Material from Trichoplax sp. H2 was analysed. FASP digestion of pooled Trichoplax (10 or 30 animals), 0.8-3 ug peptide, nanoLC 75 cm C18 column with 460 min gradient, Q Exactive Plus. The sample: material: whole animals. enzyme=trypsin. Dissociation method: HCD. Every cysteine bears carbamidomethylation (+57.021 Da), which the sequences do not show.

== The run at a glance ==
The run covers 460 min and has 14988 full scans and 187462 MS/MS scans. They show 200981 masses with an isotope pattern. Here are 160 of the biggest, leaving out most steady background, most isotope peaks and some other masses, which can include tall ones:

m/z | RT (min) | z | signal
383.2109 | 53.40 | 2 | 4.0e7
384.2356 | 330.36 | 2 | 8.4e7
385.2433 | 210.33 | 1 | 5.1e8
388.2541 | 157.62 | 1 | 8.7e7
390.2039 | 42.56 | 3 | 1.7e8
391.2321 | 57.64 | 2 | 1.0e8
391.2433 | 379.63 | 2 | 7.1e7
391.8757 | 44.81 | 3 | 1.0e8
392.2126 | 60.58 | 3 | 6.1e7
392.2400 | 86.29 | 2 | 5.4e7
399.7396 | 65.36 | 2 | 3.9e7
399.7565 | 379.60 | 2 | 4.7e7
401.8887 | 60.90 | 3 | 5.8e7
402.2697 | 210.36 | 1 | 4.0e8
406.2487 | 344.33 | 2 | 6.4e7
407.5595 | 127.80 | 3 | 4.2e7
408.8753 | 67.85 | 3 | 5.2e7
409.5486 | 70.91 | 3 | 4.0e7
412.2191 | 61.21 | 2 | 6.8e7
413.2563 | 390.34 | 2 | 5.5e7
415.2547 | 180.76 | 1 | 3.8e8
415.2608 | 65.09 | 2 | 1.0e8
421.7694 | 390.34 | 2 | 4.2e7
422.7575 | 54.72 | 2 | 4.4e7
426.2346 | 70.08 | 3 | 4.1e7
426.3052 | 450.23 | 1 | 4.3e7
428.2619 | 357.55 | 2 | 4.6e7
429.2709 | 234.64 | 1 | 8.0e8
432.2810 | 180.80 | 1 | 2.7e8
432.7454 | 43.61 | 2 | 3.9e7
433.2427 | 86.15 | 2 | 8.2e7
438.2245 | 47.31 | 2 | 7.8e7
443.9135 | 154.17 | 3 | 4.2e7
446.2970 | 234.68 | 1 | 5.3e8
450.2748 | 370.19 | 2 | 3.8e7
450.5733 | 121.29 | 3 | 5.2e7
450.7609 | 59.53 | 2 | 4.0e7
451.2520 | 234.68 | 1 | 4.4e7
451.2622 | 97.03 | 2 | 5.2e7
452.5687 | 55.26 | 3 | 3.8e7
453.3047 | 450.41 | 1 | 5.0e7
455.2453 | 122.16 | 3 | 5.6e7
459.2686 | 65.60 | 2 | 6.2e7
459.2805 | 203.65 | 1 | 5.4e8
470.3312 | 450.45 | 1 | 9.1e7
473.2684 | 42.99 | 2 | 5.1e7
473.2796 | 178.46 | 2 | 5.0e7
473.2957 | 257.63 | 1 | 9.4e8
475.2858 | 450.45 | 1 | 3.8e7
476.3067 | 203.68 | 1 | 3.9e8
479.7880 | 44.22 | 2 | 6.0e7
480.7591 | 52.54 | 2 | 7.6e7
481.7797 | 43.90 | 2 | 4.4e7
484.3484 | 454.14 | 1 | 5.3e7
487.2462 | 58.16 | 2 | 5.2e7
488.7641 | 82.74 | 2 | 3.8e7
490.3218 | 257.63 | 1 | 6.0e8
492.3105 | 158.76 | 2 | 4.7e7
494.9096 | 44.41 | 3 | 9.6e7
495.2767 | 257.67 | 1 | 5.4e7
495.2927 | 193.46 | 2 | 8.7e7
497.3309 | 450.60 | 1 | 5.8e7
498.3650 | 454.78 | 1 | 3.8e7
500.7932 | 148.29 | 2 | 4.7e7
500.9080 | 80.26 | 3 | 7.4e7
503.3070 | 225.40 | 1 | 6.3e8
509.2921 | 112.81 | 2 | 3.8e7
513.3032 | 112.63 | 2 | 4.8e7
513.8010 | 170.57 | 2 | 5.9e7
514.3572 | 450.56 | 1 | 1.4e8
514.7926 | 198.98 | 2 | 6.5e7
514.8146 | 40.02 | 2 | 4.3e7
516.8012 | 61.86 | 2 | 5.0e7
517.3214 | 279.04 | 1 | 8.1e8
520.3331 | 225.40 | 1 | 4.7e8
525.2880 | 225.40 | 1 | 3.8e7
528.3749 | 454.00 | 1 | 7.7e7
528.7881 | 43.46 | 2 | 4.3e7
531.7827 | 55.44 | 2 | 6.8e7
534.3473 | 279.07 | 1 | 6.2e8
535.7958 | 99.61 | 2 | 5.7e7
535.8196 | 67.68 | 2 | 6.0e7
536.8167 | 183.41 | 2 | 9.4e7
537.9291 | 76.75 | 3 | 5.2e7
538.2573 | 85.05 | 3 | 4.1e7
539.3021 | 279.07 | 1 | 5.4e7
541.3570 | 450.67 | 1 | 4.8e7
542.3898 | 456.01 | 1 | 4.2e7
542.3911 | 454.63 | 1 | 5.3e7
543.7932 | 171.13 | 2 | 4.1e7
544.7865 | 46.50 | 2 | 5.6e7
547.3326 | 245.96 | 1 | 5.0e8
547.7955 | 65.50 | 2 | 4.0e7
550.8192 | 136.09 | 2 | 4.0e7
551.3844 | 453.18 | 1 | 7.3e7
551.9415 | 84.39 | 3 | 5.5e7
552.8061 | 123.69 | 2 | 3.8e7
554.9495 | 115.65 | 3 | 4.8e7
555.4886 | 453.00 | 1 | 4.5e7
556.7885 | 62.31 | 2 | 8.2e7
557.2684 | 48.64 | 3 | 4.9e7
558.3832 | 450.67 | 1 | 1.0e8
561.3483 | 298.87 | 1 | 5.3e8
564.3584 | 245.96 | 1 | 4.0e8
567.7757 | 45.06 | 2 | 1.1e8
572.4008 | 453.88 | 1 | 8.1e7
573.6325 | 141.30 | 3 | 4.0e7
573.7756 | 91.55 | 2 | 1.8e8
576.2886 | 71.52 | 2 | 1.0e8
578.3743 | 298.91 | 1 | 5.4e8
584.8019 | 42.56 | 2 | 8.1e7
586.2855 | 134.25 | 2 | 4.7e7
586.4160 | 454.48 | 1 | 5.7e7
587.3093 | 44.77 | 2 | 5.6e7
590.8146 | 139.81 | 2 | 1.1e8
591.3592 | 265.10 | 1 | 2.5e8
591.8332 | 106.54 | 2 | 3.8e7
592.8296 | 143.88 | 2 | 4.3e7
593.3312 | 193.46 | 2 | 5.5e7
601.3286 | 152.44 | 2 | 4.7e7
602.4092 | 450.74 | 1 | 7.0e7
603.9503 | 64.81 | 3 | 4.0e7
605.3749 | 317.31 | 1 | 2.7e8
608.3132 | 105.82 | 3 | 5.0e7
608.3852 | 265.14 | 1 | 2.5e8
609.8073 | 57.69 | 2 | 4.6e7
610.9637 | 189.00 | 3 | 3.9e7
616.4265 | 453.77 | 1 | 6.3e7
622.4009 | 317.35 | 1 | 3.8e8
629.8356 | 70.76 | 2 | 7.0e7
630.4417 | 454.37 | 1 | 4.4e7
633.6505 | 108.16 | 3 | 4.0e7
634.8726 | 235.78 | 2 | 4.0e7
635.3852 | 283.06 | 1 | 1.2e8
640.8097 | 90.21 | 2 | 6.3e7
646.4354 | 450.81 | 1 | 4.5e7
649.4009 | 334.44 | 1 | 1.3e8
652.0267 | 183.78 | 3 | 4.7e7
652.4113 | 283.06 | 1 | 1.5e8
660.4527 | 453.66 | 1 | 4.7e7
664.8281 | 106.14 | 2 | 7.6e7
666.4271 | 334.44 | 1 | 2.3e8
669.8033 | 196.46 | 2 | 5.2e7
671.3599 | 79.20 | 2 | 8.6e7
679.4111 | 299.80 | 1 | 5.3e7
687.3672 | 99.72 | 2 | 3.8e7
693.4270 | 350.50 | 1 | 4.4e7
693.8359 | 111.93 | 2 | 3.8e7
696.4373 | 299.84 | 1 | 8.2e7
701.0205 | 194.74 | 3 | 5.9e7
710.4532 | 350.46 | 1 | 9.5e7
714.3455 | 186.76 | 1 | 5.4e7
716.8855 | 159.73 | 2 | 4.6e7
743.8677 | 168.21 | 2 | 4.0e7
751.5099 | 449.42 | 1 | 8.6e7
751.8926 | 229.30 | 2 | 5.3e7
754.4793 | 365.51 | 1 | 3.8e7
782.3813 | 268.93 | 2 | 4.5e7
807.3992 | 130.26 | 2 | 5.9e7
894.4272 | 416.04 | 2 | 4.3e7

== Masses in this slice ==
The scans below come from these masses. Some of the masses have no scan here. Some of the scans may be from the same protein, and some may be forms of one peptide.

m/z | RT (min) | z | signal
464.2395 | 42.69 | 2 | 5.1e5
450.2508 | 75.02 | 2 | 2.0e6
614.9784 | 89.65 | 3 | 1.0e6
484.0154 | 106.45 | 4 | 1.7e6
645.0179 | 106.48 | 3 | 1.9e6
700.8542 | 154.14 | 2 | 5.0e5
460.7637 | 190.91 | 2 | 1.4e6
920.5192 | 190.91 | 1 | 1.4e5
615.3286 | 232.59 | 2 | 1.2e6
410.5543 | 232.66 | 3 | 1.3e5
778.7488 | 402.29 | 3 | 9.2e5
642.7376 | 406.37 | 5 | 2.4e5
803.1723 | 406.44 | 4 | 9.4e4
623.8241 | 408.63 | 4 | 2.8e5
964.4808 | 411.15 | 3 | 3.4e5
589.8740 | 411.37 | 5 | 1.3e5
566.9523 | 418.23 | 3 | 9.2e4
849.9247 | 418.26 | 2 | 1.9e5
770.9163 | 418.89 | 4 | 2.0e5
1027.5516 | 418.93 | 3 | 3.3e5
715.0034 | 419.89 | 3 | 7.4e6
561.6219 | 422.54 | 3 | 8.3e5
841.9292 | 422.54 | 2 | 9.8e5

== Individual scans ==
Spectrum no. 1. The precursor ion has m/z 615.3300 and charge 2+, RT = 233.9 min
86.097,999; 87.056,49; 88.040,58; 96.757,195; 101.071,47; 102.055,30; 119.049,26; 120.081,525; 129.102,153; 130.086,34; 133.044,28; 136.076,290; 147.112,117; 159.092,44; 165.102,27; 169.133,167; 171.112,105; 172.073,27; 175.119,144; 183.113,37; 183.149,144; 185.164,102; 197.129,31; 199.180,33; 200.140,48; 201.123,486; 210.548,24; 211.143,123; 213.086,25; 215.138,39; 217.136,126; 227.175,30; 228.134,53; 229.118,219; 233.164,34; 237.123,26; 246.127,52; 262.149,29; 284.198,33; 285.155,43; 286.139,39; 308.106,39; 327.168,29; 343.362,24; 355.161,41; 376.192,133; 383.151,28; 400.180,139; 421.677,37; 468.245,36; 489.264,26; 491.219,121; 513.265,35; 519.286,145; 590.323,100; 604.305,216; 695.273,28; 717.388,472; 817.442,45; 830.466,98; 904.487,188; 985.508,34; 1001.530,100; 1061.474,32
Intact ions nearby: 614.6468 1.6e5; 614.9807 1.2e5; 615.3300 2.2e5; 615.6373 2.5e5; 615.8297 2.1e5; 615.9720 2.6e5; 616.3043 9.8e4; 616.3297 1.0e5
Peak identities:
ion	m/z
immonium L/I	86.10
a2	201.12
y6	717.39
b2	229.12
y5	604.31
y1	175.12
b4	400.18
y3	376.19
y4	491.22
int. LG	171.11
y9	1001.53
y7	830.47
a1	88.04
int. NI	228.13
immonium N	87.06
int. NI-28	200.14
int. LGN	285.16
b3	286.14
b5	513.27
int. IL-28	199.18
int. IL	227.18
y2	262.15
b4-17	383.15
int. GN	172.07
Peptide matches:
- DLGNILLDNSR: very strong
Source protein: Arginase (TRIADDRAFT_52723, B3RJY7, Trichoplax adhaerens)

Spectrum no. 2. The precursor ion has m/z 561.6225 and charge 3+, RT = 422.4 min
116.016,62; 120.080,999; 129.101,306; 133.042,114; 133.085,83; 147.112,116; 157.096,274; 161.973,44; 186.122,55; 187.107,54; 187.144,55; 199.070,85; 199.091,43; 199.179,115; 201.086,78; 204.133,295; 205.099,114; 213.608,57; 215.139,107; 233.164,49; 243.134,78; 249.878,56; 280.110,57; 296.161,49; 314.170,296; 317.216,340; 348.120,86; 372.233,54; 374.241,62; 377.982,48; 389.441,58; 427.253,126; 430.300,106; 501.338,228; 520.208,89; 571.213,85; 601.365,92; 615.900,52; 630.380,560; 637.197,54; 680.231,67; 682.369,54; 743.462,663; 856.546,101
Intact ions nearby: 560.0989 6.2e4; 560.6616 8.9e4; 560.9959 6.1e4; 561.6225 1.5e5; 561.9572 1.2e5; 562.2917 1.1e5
Peak identities:
ion	m/z
immonium F	120.08
y7	743.46
y6	630.38
y3	317.22
y1-18	129.10
int. IEA	314.17
y2	204.13
y5	501.34
int. IIEA	427.25
y1	147.11
immonium C(cam)	133.04
a2	205.10
int. IE-28	215.14
y4	430.30
y8	856.55
b5	520.21
b3	348.12
int. EA	201.09
int. IE	243.13
b6	680.23
int. FII	374.24
y2-18	186.12
y2-17	187.11
y7(2+)	372.23
int. IEA-18	296.16
Peptide matches:
- TMDTACFIIEALLGK: very strong
Source protein: Arginase (TRIADDRAFT_52723, B3RJY7, Trichoplax adhaerens)

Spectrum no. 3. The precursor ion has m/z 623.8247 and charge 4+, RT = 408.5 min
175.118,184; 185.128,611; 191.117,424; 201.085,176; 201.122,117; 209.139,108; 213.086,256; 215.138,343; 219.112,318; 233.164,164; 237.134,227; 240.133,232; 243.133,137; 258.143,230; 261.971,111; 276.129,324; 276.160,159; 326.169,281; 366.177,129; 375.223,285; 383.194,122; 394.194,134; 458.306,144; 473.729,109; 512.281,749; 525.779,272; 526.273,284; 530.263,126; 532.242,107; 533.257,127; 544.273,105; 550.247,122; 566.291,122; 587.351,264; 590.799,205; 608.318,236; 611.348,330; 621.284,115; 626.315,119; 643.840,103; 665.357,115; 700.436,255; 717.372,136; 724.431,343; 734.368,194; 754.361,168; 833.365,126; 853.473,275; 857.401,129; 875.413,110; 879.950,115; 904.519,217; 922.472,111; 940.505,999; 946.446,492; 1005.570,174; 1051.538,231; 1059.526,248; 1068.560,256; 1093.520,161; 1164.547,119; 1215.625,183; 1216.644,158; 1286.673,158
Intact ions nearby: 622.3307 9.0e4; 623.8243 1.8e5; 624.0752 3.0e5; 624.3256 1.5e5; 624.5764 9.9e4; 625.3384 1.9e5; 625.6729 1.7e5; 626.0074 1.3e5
Peak identities:
ion	m/z
y8	940.51
y4	512.28
b2	185.13
b8	946.45
int. FA-28	191.12
y6	724.43
int. EL-28	215.14
y5	611.35
int. FA	219.11
y3	375.22
y9-17(2+)	526.27
int. PDI	326.17
y7	853.47
y9-18(2+)	525.78
y9	1068.56
int. PD	213.09
b9	1059.53
y10(2+)	608.32
y9-17	1051.54
y2-18	258.14
int. VH	237.13
b6	734.37
y10	1215.63
int. AE	201.09
y11	1286.67
int. EL	243.13
y12(2+)	717.37
int. FAF	366.18
b9(2+)	530.26
int. EEKY	550.25
y15(2+)	879.95
b8(2+)	473.73
int. VH-28	209.14
int. PDIFA	544.27
y11(2+)	643.84
Peptide matches:
- IAEEKYPDIFAFQSELVHVEK: very strong
Source protein: FH2 domain-containing protein (TRIADDRAFT_60005, B3S718, Trichoplax adhaerens)

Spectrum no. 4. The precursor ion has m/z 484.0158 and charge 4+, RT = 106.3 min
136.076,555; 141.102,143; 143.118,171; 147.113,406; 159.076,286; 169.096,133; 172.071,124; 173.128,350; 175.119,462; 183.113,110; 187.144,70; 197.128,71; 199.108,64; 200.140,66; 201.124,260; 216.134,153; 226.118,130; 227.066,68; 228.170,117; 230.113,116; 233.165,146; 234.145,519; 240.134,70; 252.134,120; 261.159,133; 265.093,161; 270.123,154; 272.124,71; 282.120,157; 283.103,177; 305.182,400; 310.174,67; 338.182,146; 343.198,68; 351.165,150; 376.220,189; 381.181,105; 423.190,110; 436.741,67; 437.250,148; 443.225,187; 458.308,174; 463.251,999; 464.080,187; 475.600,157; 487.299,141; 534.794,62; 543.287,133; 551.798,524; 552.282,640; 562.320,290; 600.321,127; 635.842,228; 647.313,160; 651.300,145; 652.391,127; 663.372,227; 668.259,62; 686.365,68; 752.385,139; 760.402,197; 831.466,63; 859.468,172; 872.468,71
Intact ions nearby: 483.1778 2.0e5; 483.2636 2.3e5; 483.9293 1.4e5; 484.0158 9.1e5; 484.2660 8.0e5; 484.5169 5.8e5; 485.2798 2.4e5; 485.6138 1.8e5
Peak identities:
ion	m/z
y5	463.25
b10(2+)	551.80
y2	234.15
y1	147.11
y3	305.18
int. TV-28	173.13
y6	562.32
int. SA	159.08
int. TV	201.12
b12(2+)	635.84
y7	663.37
b7	760.40
y4	376.22
b4	443.23
b8	859.47
b6	647.31
y2-18	216.13
b10-17(2+)	543.29
b2-17	169.10
b11(2+)	600.32
int. VK	228.17
int. SAA	230.11
int. TV-18	183.11
int. VKD	343.20
b13(2+)	686.37
Peptide matches:
- KGEQFGIVKDPATVSAASK: very strong
Source protein: Arginase (TRIADDRAFT_52723, B3RJY7, Trichoplax adhaerens)

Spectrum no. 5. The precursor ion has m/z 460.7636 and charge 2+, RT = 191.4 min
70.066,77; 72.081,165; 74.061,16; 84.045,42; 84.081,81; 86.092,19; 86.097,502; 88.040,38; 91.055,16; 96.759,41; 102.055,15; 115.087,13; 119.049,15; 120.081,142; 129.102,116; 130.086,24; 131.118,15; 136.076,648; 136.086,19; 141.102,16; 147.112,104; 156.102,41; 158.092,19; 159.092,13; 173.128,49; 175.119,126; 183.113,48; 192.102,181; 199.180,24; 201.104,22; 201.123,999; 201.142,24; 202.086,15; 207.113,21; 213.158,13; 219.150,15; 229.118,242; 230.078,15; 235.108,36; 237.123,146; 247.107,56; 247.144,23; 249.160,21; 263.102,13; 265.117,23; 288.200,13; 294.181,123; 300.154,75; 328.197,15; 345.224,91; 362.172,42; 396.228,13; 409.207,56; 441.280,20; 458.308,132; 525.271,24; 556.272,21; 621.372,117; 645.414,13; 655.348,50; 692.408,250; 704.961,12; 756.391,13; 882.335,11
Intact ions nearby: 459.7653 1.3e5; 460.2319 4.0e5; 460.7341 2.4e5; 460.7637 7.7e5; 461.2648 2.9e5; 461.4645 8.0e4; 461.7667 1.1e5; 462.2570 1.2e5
Peak identities:
ion	m/z
a2	201.12
immonium Y	136.08
immonium L/I	86.10
y6	692.41
b2	229.12
y4	458.31
y1	175.12
y5	621.37
y3	345.22
b3	300.15
a1	88.04
int. AY	235.11
int. AY-28	207.11
y4-17	441.28
y1-17	158.09
y3-17	328.20
y2	288.20
Peptide matches:
- DIAYIGLR: very strong
Source protein: Arginase (TRIADDRAFT_52723, B3RJY7, Trichoplax adhaerens)
Likely also present: YTVFDFK (2+, m/z 460.23): y1 147.11, b2 265.12, y2 294.18, y3 409.21, y4 556.27, y5 655.35, y6 756.39

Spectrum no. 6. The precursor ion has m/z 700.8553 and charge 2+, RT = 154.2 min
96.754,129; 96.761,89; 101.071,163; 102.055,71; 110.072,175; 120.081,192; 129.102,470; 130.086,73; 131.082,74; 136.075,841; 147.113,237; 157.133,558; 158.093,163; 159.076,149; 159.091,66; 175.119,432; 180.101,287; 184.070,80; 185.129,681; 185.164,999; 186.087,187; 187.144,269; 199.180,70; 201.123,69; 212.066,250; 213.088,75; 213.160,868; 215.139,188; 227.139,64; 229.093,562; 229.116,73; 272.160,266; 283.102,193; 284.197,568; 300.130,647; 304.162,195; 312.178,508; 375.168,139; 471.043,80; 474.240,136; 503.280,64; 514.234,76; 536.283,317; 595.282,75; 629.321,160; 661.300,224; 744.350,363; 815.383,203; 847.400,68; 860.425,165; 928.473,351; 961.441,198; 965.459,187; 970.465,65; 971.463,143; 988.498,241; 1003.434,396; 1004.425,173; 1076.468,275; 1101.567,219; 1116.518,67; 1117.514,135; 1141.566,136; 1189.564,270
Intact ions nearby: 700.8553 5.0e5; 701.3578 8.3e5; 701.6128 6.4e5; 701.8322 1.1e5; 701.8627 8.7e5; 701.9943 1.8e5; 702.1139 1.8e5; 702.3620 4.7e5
Peak identities:
ion	m/z
b3	300.13
b2	229.09
y1-18	129.10
b2-17	212.07
y8	988.50
y1	147.11
y9	1101.57
b3-17	283.10
y7	860.43
immonium Q	101.07
y8-17	971.46
y1-17	130.09
immonium E	102.06
y4	503.28
Peptide matches:
- NNALQEEVNELK: very strong
Source protein: c-Myc-binding protein (TRIADDRAFT_64311, B3S9S1, Trichoplax adhaerens)
Likely also present: IVLDNSVFSDHR (2+, m/z 701.36): y1 175.12, b2 213.16, y2 312.18, y4 514.23, y5 661.30, y7 847.40, y8 961.44, y9 1076.47, y10 1189.56

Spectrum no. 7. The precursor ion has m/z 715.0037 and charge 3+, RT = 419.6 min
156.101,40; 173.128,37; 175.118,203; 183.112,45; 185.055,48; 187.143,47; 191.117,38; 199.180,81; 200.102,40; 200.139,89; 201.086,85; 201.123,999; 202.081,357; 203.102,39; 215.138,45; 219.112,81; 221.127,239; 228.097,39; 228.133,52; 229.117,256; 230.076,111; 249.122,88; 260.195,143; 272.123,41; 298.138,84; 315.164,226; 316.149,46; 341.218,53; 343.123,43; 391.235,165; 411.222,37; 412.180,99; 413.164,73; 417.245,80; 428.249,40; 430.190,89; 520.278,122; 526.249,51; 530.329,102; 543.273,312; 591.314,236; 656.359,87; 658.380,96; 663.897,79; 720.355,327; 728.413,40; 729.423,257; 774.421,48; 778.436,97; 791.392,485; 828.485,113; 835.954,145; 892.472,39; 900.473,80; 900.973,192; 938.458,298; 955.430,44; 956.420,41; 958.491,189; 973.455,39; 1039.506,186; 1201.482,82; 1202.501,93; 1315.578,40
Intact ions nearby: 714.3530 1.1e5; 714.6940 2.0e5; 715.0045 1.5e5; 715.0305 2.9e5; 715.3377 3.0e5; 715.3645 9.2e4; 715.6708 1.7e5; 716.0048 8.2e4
Peak identities: no assignments
Peptide matches: none found

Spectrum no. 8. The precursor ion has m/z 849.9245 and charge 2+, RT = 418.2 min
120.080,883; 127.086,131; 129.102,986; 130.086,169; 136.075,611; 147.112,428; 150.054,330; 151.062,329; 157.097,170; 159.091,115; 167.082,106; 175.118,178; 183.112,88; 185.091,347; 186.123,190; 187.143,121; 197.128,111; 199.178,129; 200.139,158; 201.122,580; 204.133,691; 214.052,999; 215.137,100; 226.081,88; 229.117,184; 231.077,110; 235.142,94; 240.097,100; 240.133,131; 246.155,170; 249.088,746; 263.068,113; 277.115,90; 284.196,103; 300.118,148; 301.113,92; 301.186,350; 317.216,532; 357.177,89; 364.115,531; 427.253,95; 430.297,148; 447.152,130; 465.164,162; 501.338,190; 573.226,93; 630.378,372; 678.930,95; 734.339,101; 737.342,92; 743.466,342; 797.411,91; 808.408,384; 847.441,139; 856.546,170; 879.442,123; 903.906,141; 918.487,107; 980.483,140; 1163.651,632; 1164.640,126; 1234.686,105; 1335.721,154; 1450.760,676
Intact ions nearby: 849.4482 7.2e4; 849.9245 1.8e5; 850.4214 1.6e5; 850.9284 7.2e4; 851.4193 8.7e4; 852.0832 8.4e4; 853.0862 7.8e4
Relative to scan 2, the neutral mass is about 15.99 Da heavier. Shared peaks include scan 2's y1, y2, y3, y4, y5, y6, y7 and y8. Moved by the same mass: scan 2's b3 to 364.12.
Peak identities:
ion	m/z
y1-18	129.10
immonium F	120.08
b2	249.09
y2	204.13
y13	1450.76
y10	1163.65
y3	317.22
b3	364.12
y1	147.11
y6	630.38
b2-64	185.09
y7	743.47
y2-18	186.12
y5	501.34
y8	856.55
y1-17	130.09
b4	465.16
y12	1335.72
b3-64	300.12
y4	430.30
b4-18	447.15
int. M(ox)D	263.07
b2-18	231.08
y11	1234.69
int. LLG	284.20
int. IIEA	427.25
Peptide matches:
- TM(ox)DTACFIIEALLGK: very strong
Source protein: Arginase (TRIADDRAFT_52723, B3RJY7, Trichoplax adhaerens)

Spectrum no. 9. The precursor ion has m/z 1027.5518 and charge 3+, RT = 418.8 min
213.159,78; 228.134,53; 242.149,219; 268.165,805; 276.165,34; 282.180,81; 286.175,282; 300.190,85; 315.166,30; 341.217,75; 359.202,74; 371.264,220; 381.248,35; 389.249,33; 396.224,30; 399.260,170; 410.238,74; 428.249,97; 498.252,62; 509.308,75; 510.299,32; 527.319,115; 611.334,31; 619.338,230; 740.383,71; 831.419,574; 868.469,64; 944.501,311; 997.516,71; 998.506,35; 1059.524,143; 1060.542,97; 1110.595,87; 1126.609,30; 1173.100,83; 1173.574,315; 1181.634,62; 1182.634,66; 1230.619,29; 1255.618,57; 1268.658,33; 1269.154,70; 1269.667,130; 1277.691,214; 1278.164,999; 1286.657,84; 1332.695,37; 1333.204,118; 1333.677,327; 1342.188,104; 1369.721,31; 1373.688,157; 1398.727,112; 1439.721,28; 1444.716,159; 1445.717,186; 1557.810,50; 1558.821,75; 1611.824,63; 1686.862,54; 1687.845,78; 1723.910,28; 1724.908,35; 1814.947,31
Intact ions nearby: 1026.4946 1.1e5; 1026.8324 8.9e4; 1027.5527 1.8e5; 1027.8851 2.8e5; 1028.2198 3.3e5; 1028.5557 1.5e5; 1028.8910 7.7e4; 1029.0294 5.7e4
Peak identities:
ion	m/z
b3-18	268.17
y7	831.42
y10	1173.57
y8	944.50
b3	286.18
y5	619.34
a4	371.26
int. IQ	242.15
y13 M+1	1445.72
b4	399.26
y13	1444.72
y12	1373.69
y9	1059.52
b5	527.32
int. SVIQ	428.25
int. SVI	300.19
y11	1286.66
int. SVI-18	282.18
int. VI	213.16
int. VIQ	341.22
b5-18	509.31
y14 M+1	1558.82
y23-17(2+)	1269.15
int. PISEA	498.25
y15	1686.86
int. LN	228.13
y14	1557.81
y24-18(2+)	1332.70
b4-18	381.25
y2	276.17
y11-18	1268.66
y3	389.25
y16	1814.95
int. SLN	315.17
Peptide matches:
- VSVIQPISEALEKEIASLNDLPDTEITR: very strong
Source protein: FH2 domain-containing protein (TRIADDRAFT_60005, B3S718, Trichoplax adhaerens)

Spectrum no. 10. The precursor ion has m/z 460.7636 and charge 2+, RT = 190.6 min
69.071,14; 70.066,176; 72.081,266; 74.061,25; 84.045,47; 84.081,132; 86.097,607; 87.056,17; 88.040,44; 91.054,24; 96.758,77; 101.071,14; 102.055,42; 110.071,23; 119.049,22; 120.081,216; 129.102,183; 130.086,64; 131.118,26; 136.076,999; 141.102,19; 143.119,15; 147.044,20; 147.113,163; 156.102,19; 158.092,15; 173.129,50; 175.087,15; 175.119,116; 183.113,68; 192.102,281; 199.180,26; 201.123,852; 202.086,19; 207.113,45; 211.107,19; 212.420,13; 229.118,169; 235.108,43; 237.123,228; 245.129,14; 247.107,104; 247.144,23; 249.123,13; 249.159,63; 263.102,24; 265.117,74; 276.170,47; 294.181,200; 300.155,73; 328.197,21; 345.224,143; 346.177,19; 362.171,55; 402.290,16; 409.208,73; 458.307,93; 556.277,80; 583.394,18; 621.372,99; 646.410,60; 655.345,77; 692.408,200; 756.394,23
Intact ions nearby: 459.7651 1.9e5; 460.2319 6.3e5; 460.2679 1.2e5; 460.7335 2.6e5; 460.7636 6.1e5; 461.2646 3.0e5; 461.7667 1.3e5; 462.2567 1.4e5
Same precursor as scan 5. Shared peaks include that scan's b2, b3, y1, y3, y4, y5 and y6.
Peak identities:
ion	m/z
immonium Y	136.08
a2	201.12
immonium L/I	86.10
y6	692.41
b2	229.12
y3	345.22
y1	175.12
y5	621.37
y4	458.31
b3	300.16
int. AY-28	207.11
a1	88.04
int. AY	235.11
y3-17	328.20
b2-18	211.11
y1-17	158.09
Peptide matches:
- DIAYIGLR: very strong
Source protein: Arginase (TRIADDRAFT_52723, B3RJY7, Trichoplax adhaerens)
Likely also present: YTVFDFK (2+, m/z 460.23): y1 147.11, b2 265.12, y2 294.18, y3 409.21, y4 556.28, y5 655.35, y6 756.39

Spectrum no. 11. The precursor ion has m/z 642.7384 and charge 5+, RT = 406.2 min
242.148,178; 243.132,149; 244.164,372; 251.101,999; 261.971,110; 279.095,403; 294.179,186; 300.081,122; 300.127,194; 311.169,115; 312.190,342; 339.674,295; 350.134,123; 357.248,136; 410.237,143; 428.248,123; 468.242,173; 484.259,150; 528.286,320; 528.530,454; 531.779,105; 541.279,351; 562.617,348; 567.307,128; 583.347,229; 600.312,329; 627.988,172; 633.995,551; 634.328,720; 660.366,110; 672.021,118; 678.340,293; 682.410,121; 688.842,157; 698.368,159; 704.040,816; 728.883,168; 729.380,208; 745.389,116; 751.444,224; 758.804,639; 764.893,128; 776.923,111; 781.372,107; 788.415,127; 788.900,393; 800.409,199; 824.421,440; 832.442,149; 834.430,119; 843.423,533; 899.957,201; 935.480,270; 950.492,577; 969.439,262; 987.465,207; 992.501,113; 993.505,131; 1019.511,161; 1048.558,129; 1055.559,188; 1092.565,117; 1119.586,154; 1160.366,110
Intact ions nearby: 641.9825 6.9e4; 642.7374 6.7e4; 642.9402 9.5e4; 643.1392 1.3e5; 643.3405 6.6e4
Peak identities:
ion	m/z
y21(3+)	704.04
y19(3+) M+1	634.33
y19(2+)	950.49
y19(3+)	634.00
y17(2+)	843.42
y5	541.28
y17(3+)	562.62
int. PIT	312.19
y18(3+)	600.31
y6(2+)	339.67
y6	678.34
y9	935.48
b9-18	969.44
y14(2+) M+1	729.38
b9	987.47
y18(2+)	899.96
y21(2+)	1055.56
int. PIT-18	294.18
b2	242.15
y9(2+)	468.24
y14(2+)	728.88
y11	1119.59
y4	484.26
int. LE	243.13
b4-18	410.24
y10	1048.56
b4	428.25
y17-18(2+)	834.43
b3-18	311.17
y13(2+)	660.37
Peptide matches:
- IQSVLEDDSLPITIGGDHSLAIGSIHGHTAR: very strong
Source protein: Arginase (TRIADDRAFT_52723, B3RJY7, Trichoplax adhaerens)

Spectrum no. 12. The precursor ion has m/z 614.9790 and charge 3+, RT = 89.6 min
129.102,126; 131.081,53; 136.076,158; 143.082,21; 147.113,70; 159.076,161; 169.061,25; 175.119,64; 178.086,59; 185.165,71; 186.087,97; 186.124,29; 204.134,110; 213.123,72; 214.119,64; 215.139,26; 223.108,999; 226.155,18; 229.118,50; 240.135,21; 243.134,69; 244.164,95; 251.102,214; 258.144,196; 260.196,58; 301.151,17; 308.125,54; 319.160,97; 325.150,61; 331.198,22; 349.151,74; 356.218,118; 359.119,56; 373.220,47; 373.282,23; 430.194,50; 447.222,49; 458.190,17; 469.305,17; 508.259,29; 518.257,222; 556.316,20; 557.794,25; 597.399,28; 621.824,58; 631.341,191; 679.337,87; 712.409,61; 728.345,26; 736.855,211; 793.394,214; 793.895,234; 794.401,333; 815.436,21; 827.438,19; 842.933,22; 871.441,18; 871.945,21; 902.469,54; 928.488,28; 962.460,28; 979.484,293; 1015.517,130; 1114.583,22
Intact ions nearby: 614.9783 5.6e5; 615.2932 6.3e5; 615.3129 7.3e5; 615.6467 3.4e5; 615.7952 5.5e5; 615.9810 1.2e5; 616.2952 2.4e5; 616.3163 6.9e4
Peak identities:
ion	m/z
y14(2+) M+1	793.90
y14(2+)	793.39
y13(2+)	736.86
b3	258.14
b2	159.08
y9	1015.52
y1-18	129.10
y2	244.16
y12(2+)	679.34
y1	147.11
y6	712.41
y11(2+)	621.82
int. DDQ	359.12
a2	131.08
int. DQVS	430.19
y9(2+)	508.26
y8	928.49
y13-17(2+)	728.35
y10(2+)	557.79
y10	1114.58
y15(2+)	842.93
y3	331.20
b3-18	240.14
y16(2+) M+1	871.95
y5	556.32
y7	827.44
y2-18	226.16
y16(2+)	871.44
int. DDQV	458.19
Peptide matches:
- TGVIDDQVSTDRPQSPK: very strong
Source protein: FH2 domain-containing protein (TRIADDRAFT_60005, B3S718, Trichoplax adhaerens)
Likely also present: SYGQYLAQDGK (2+, m/z 615.29): y2 204.13, b2 251.10, b3 308.13, y3 319.16, y4 447.22, y5 518.26, y6 631.34, y7 794.40, y9 979.48

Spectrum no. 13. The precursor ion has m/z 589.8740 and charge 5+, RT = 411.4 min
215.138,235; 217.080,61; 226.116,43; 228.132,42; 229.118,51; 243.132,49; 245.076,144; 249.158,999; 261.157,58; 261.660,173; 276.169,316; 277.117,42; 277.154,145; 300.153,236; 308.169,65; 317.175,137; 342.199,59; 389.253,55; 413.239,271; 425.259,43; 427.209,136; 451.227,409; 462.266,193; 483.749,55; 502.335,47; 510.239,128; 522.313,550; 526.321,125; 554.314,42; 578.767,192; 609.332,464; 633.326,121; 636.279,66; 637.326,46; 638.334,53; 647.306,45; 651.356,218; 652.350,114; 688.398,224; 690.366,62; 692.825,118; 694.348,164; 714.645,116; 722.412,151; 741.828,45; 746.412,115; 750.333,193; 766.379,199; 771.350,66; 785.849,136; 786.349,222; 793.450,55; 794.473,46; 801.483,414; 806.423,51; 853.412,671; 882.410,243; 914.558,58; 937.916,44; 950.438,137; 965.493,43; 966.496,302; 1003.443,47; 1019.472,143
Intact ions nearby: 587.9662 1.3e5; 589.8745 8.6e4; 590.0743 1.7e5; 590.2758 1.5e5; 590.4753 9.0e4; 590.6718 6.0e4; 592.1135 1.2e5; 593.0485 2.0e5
Peak identities:
ion	m/z
a2	249.16
y3	451.23
y8	882.41
int. ADI	300.15
y14(2+) M+1	786.35
y13(2+)	750.33
y10(2+)	578.77
y6	694.35
b2	277.15
y9	1019.47
y14(2+)	785.85
y9(2+)	510.24
y12(2+)	692.83
y19(3+)	714.65
y21(3+)	771.35
y11(2+)	636.28
int. GIH	308.17
y5	637.33
y13-17(2+)	741.83
y3(2+)	226.12
Peptide matches:
- YIEDIGIHMATMADIDHHGMGSVFER: very strong
Source protein: Arginase (TRIADDRAFT_52723, B3RJY7, Trichoplax adhaerens)

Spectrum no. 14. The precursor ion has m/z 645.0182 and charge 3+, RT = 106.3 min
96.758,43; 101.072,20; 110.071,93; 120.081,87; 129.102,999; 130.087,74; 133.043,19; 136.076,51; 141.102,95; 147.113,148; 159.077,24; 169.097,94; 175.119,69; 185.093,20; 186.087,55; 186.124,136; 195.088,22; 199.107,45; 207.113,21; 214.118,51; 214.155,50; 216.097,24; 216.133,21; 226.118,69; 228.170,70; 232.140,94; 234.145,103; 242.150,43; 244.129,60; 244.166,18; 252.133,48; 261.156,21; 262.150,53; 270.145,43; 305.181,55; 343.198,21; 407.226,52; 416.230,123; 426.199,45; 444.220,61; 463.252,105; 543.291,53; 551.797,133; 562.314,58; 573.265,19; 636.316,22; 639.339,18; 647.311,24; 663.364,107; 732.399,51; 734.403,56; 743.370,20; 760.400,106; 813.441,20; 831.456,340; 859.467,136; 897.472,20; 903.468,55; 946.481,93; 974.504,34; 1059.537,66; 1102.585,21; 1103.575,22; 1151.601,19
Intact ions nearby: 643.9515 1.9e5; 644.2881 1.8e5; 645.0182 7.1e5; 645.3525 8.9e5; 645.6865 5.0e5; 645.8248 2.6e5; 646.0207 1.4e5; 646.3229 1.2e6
Same neutral mass as scan 4, in a different charge state and at about the same time. Recurring here: scan 4's b8, b10(2+), y1, y2, y3, y5, y6 and y7.
Peak identities:
ion	m/z
y1-18	129.10
y9	831.46
y1	147.11
b2	186.12
b8	859.47
b10(2+)	551.80
y9(2+)	416.23
y7	663.36
b7	760.40
y5	463.25
y2	234.15
b2-17	169.10
y10	946.48
immonium F	120.08
y1-17	130.09
int. VK	228.17
int. KD	244.13
y6	562.31
y8	734.40
y3	305.18
y9-18(2+)	407.23
a7	732.40
int. PAT-18	252.13
b4-17	426.20
int. PAT	270.15
b6	647.31
int. SA	159.08
y2-18	216.13
int. VKD	343.20
b10	1102.59
y9-18	813.44
b7-17	743.37
immonium Q	101.07
b5-17	573.27
prec-17(3+)	639.34
Peptide matches:
- KGEQFGIVKDPATVSAASK: very strong
Source protein: Arginase (TRIADDRAFT_52723, B3RJY7, Trichoplax adhaerens)

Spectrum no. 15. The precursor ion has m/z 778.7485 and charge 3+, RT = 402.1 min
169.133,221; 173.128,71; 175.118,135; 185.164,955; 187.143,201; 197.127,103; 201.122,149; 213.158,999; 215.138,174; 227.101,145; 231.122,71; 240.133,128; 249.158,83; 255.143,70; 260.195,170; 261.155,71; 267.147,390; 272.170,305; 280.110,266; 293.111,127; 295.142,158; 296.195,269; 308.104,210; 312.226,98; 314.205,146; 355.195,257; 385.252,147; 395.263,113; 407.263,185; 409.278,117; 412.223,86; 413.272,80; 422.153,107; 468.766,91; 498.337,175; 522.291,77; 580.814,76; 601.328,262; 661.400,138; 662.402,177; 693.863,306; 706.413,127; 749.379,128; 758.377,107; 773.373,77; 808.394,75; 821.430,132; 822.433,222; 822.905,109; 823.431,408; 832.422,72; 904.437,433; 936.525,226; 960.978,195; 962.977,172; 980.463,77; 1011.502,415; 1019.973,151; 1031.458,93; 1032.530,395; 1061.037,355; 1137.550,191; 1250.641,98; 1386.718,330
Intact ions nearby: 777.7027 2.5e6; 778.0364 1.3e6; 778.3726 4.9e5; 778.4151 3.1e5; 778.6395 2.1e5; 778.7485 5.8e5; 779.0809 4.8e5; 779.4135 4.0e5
Peak identities:
ion	m/z
b2	213.16
a2	185.16
y15(2+)	904.44
y17(2+)	1011.50
y9	1032.53
y18(2+)	1061.04
y12	1386.72
y12(2+)	693.86
int. LVT-18	296.20
int. PEK	355.20
y7 M+1	822.43
int. TL-28	187.14
y16(2+)	960.98
y3	407.26
int. TL	215.14
y2	260.20
int. VT	201.12
int. LVT	314.21
int. EP	227.10
y7	821.43
y13-18(2+)	749.38
y6	706.41
int. YE	293.11
b4-18	395.26
y14(2+)	822.91
y13(2+)	758.38
int. YEE	422.15
int. TL-18	197.13
b3	312.23
b4	413.27
y4	522.29
y10(2+)	580.81
int. VT-28	173.13
Peptide matches:
- VLVTLYEEPEKPNDALDFLK as its M+1 isotope: very strong
Source protein: c-Myc-binding protein (TRIADDRAFT_64311, B3S9S1, Trichoplax adhaerens)

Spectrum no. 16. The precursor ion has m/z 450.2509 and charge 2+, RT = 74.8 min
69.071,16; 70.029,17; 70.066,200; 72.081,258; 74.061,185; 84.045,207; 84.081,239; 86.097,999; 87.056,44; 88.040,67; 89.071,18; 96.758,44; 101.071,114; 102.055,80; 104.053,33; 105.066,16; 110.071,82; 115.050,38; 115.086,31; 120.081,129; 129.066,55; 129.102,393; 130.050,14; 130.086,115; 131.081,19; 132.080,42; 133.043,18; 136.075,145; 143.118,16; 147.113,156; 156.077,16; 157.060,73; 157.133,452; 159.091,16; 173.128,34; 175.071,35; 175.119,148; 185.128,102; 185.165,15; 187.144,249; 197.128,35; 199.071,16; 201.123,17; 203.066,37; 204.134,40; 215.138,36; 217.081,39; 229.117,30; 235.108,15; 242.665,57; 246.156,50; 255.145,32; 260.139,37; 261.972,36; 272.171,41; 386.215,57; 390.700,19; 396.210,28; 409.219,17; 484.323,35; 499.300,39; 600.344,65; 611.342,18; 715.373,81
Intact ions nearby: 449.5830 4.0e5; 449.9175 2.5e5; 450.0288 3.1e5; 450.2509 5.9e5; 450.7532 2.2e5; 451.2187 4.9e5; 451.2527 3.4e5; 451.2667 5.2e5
Peak identities:
ion	m/z
immonium L/I	86.10
a2	157.13
immonium P	70.07
immonium T	74.06
y1	175.12
b2	185.13
y6	715.37
immonium D	88.04
y5	600.34
y3	386.22
immonium N	87.06
y2	272.17
y4	499.30
y2-17	255.15
Peptide matches:
- ALDTINPR: very strong
Source protein: Arginase (TRIADDRAFT_52723, B3RJY7, Trichoplax adhaerens)

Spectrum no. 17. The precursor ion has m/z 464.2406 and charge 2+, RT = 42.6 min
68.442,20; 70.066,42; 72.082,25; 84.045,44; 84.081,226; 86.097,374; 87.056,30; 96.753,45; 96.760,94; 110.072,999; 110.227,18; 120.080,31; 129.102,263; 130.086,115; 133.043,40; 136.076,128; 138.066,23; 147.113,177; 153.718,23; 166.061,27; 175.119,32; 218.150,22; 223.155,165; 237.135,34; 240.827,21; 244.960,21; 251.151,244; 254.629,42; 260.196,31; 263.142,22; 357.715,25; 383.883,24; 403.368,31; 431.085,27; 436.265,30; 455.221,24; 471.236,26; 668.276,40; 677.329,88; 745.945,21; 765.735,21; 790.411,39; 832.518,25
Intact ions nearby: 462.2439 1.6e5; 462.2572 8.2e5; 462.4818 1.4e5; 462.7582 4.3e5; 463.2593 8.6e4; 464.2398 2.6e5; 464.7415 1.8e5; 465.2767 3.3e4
Peak identities:
ion	m/z
immonium H	110.07
immonium L/I	86.10
y1-18	129.10
b2	251.15
immonium K-17	84.08
y1	147.11
a2	223.16
y1-17	130.09
y5	677.33
immonium E-18	84.05
b4(2+)	254.63
immonium C(cam)	133.04
b5	668.28
y6	790.41
y2	260.20
Peptide matches:
- HLEQCLK: very strong
Source protein: FH2 domain-containing protein (TRIADDRAFT_60005, B3S718, Trichoplax adhaerens)

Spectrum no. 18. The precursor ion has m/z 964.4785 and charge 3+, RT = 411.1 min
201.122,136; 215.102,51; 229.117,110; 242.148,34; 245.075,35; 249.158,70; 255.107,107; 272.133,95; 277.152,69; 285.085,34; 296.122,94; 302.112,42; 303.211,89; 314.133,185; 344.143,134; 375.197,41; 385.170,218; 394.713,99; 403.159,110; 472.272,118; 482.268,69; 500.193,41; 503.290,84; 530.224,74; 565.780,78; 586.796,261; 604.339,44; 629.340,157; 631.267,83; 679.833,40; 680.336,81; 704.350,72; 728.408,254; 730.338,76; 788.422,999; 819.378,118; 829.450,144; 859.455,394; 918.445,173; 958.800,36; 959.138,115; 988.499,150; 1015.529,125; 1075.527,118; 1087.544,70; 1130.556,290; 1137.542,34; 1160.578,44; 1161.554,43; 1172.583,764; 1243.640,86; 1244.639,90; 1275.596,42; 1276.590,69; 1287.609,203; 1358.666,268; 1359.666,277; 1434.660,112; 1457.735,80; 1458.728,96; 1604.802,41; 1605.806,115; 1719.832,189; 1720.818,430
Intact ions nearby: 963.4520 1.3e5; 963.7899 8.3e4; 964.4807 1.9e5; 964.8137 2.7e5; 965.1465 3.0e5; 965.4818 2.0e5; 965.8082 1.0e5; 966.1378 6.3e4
Peak identities:
ion	m/z
y8	788.42
y12	1172.58
y9	859.46
b9	1130.56
b11 M+1	1359.67
b11	1358.67
y12(2+)	586.80
b6	728.41
int. PSEA	385.17
y13	1287.61
b14	1719.83
int. PSE	314.13
b5	629.34
y10	988.50
b7	829.45
int. VT	201.12
int. DID	344.14
b8	1015.53
y11	1075.53
prec-17(3+) M+1	959.14
int. TWD	403.16
int. DI	229.12
b2-17	255.11
y8(2+)	394.71
b12 M+1	1458.73
b2	272.13
int. PSE-18	296.12
b10 M+1	1244.64
b10	1243.64
y5	503.29
b12	1457.74
b9(2+)	565.78
int. WDID	530.22
b4	482.27
int. DV	215.10
y6	604.34
int. WD	302.11
b13	1604.80
b11(2+)	679.83
prec-17(3+)	958.80
Peptide matches:
- DRPLFVTWDIDVFDPSEAPSTGTAVR: very strong
Source protein: Arginase (TRIADDRAFT_52723, B3RJY7, Trichoplax adhaerens)

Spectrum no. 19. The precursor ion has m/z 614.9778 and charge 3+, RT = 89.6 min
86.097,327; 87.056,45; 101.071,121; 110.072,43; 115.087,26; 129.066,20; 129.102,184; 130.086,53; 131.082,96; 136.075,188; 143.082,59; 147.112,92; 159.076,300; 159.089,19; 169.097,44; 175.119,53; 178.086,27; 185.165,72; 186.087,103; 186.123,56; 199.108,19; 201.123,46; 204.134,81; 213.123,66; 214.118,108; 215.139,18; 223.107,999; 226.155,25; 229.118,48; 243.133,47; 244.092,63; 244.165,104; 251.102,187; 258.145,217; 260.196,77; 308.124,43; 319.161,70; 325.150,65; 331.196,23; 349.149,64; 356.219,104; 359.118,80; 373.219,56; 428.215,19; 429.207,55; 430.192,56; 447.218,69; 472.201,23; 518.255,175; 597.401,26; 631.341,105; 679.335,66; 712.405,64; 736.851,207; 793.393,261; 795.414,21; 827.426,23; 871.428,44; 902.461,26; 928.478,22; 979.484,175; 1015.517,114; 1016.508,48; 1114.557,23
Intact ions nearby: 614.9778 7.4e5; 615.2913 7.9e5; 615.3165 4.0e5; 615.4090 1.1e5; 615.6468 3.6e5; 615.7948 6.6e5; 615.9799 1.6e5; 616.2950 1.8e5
The same precursor as scan 12 and at about the same time. The peaks in common include that scan's y6, y7, y8, y9, y12(2+), y13(2+), y14(2+) and y16(2+).
Peak identities:
ion	m/z
immonium L/I	86.10
b2	159.08
y14(2+)	793.39
b3	258.15
y13(2+)	736.85
y1-18	129.10
immonium Q	101.07
y9	1015.52
y2	244.17
a2	131.08
y1	147.11
int. DDQ	359.12
y12(2+)	679.34
y6	712.41
int. DQVS	430.19
y1-17	130.09
y16(2+)	871.43
y2-18	226.16
int. IDDQ	472.20
y7	827.43
y3	331.20
y8	928.48
Peptide matches:
- TGVIDDQVSTDRPQSPK: very strong
Source protein: FH2 domain-containing protein (TRIADDRAFT_60005, B3S718, Trichoplax adhaerens)
Likely also present: SYGQYLAQDGK (2+, m/z 615.29): y2 204.13, b2 251.10, b3 308.12, y3 319.16, y4 447.22, y5 518.26, y6 631.34, y9 979.48

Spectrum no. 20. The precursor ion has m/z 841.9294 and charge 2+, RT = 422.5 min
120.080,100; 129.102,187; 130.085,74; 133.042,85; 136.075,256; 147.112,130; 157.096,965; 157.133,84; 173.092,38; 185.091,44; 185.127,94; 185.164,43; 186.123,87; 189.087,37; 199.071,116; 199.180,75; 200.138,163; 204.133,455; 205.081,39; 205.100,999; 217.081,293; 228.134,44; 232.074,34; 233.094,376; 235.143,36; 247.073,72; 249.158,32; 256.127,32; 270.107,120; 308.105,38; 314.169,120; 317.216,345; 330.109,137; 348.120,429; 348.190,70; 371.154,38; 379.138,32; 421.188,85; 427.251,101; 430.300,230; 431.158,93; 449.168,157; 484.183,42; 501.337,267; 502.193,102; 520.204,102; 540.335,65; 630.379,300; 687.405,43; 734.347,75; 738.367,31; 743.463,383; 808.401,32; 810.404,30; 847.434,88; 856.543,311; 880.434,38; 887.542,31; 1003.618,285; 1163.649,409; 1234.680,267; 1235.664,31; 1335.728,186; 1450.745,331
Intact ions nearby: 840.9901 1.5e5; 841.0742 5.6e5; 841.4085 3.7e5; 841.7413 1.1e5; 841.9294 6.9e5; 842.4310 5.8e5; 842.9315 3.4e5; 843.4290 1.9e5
Same neutral mass as scan 2, in a different charge state and at about the same time. Recurring here: scan 2's y1, y2, y3, y4, y5, y6, y7 and y8.
Peak identities:
ion	m/z
a2	205.10
y2	204.13
b3	348.12
y10	1163.65
y7	743.46
b2	233.09
y3	317.22
y13	1450.75
y8	856.54
y6	630.38
int. DT	217.08
y9	1003.62
y11	1234.68
y5	501.34
y4	430.30
y1-18	129.10
y12	1335.73
b4	449.17
b3-18	330.11
y1	147.11
int. IEA	314.17
int. DT-18	199.07
b5-18	502.19
b5	520.20
int. IIEA	427.25
immonium F	120.08
int. AL	185.13
b4-18	431.16
y2-18	186.12
immonium C(cam)	133.04
int. CFI	421.19
int. AL-28	157.13
y1-17	130.09
int. MD	247.07
int. TA	173.09
int. CF	308.11
int. DT-28	189.09
int. AC	232.07
Peptide matches:
- TMDTACFIIEALLGK: very strong
Source protein: Arginase (TRIADDRAFT_52723, B3RJY7, Trichoplax adhaerens)

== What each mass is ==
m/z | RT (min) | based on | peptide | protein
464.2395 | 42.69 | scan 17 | HLEQCLK | FH2 domain-containing protein (B3S718)
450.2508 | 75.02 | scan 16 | ALDTINPR | Arginase (B3RJY7)
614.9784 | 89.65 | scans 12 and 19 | TGVIDDQVSTDRPQSPK | FH2 domain-containing protein (B3S718)
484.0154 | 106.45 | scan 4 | KGEQFGIVKDPATVSAASK | Arginase (B3RJY7)
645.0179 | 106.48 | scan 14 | KGEQFGIVKDPATVSAASK | Arginase (B3RJY7)
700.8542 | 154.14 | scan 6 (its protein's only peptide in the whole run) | NNALQEEVNELK | c-Myc-binding protein (B3S9S1) (rests on one peptide)
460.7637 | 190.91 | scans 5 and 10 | DIAYIGLR | Arginase (B3RJY7)
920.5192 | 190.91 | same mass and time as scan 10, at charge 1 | DIAYIGLR | Arginase (B3RJY7)
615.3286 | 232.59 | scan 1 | DLGNILLDNSR | Arginase (B3RJY7)
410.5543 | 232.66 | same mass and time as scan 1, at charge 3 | DLGNILLDNSR | Arginase (B3RJY7)
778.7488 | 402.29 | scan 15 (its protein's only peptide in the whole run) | VLVTLYEEPEKPNDALDFLK as its M+1 isotope | c-Myc-binding protein (B3S9S1) (rests on one peptide)
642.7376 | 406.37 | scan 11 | IQSVLEDDSLPITIGGDHSLAIGSIHGHTAR | Arginase (B3RJY7)
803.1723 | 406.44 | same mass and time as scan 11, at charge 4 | IQSVLEDDSLPITIGGDHSLAIGSIHGHTAR | Arginase (B3RJY7)
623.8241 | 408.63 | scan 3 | IAEEKYPDIFAFQSELVHVEK | FH2 domain-containing protein (B3S718)
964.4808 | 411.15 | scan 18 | DRPLFVTWDIDVFDPSEAPSTGTAVR | Arginase (B3RJY7)
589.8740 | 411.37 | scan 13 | YIEDIGIHMATMADIDHHGMGSVFER | Arginase (B3RJY7)
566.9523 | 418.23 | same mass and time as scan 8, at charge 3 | TM(ox)DTACFIIEALLGK | Arginase (B3RJY7)
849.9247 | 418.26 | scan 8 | TM(ox)DTACFIIEALLGK | Arginase (B3RJY7)
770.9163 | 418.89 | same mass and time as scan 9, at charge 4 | VSVIQPISEALEKEIASLNDLPDTEITR | FH2 domain-containing protein (B3S718)
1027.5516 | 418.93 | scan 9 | VSVIQPISEALEKEIASLNDLPDTEITR | FH2 domain-containing protein (B3S718)
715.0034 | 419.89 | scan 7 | unlabelled | -
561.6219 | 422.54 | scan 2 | TMDTACFIIEALLGK | Arginase (B3RJY7)
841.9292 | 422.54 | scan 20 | TMDTACFIIEALLGK | Arginase (B3RJY7)

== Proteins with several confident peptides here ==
- Scans 1, 2, 4, 5, 8, 10, 11, 13, 14, 16, 18 and 20: 8 peptides of Arginase (TRIADDRAFT_52723, B3RJY7, Trichoplax adhaerens). These scans cover residues 79-108, 114-144, 201-208, 217-250, 252-277 and 319-333 of its 343 residues.
- Scans 3, 9, 12, 17 and 19: 4 peptides of FH2 domain-containing protein (TRIADDRAFT_60005, B3S718, Trichoplax adhaerens). These scans cover residues 45-72, 112-128, 176-182 and 737-757 of its 804 residues.
- Scans 6 and 15: 2 peptides of c-Myc-binding protein (TRIADDRAFT_64311, B3S9S1, Trichoplax adhaerens). These scans cover residues 30-49 and 76-87 of its 99 residues.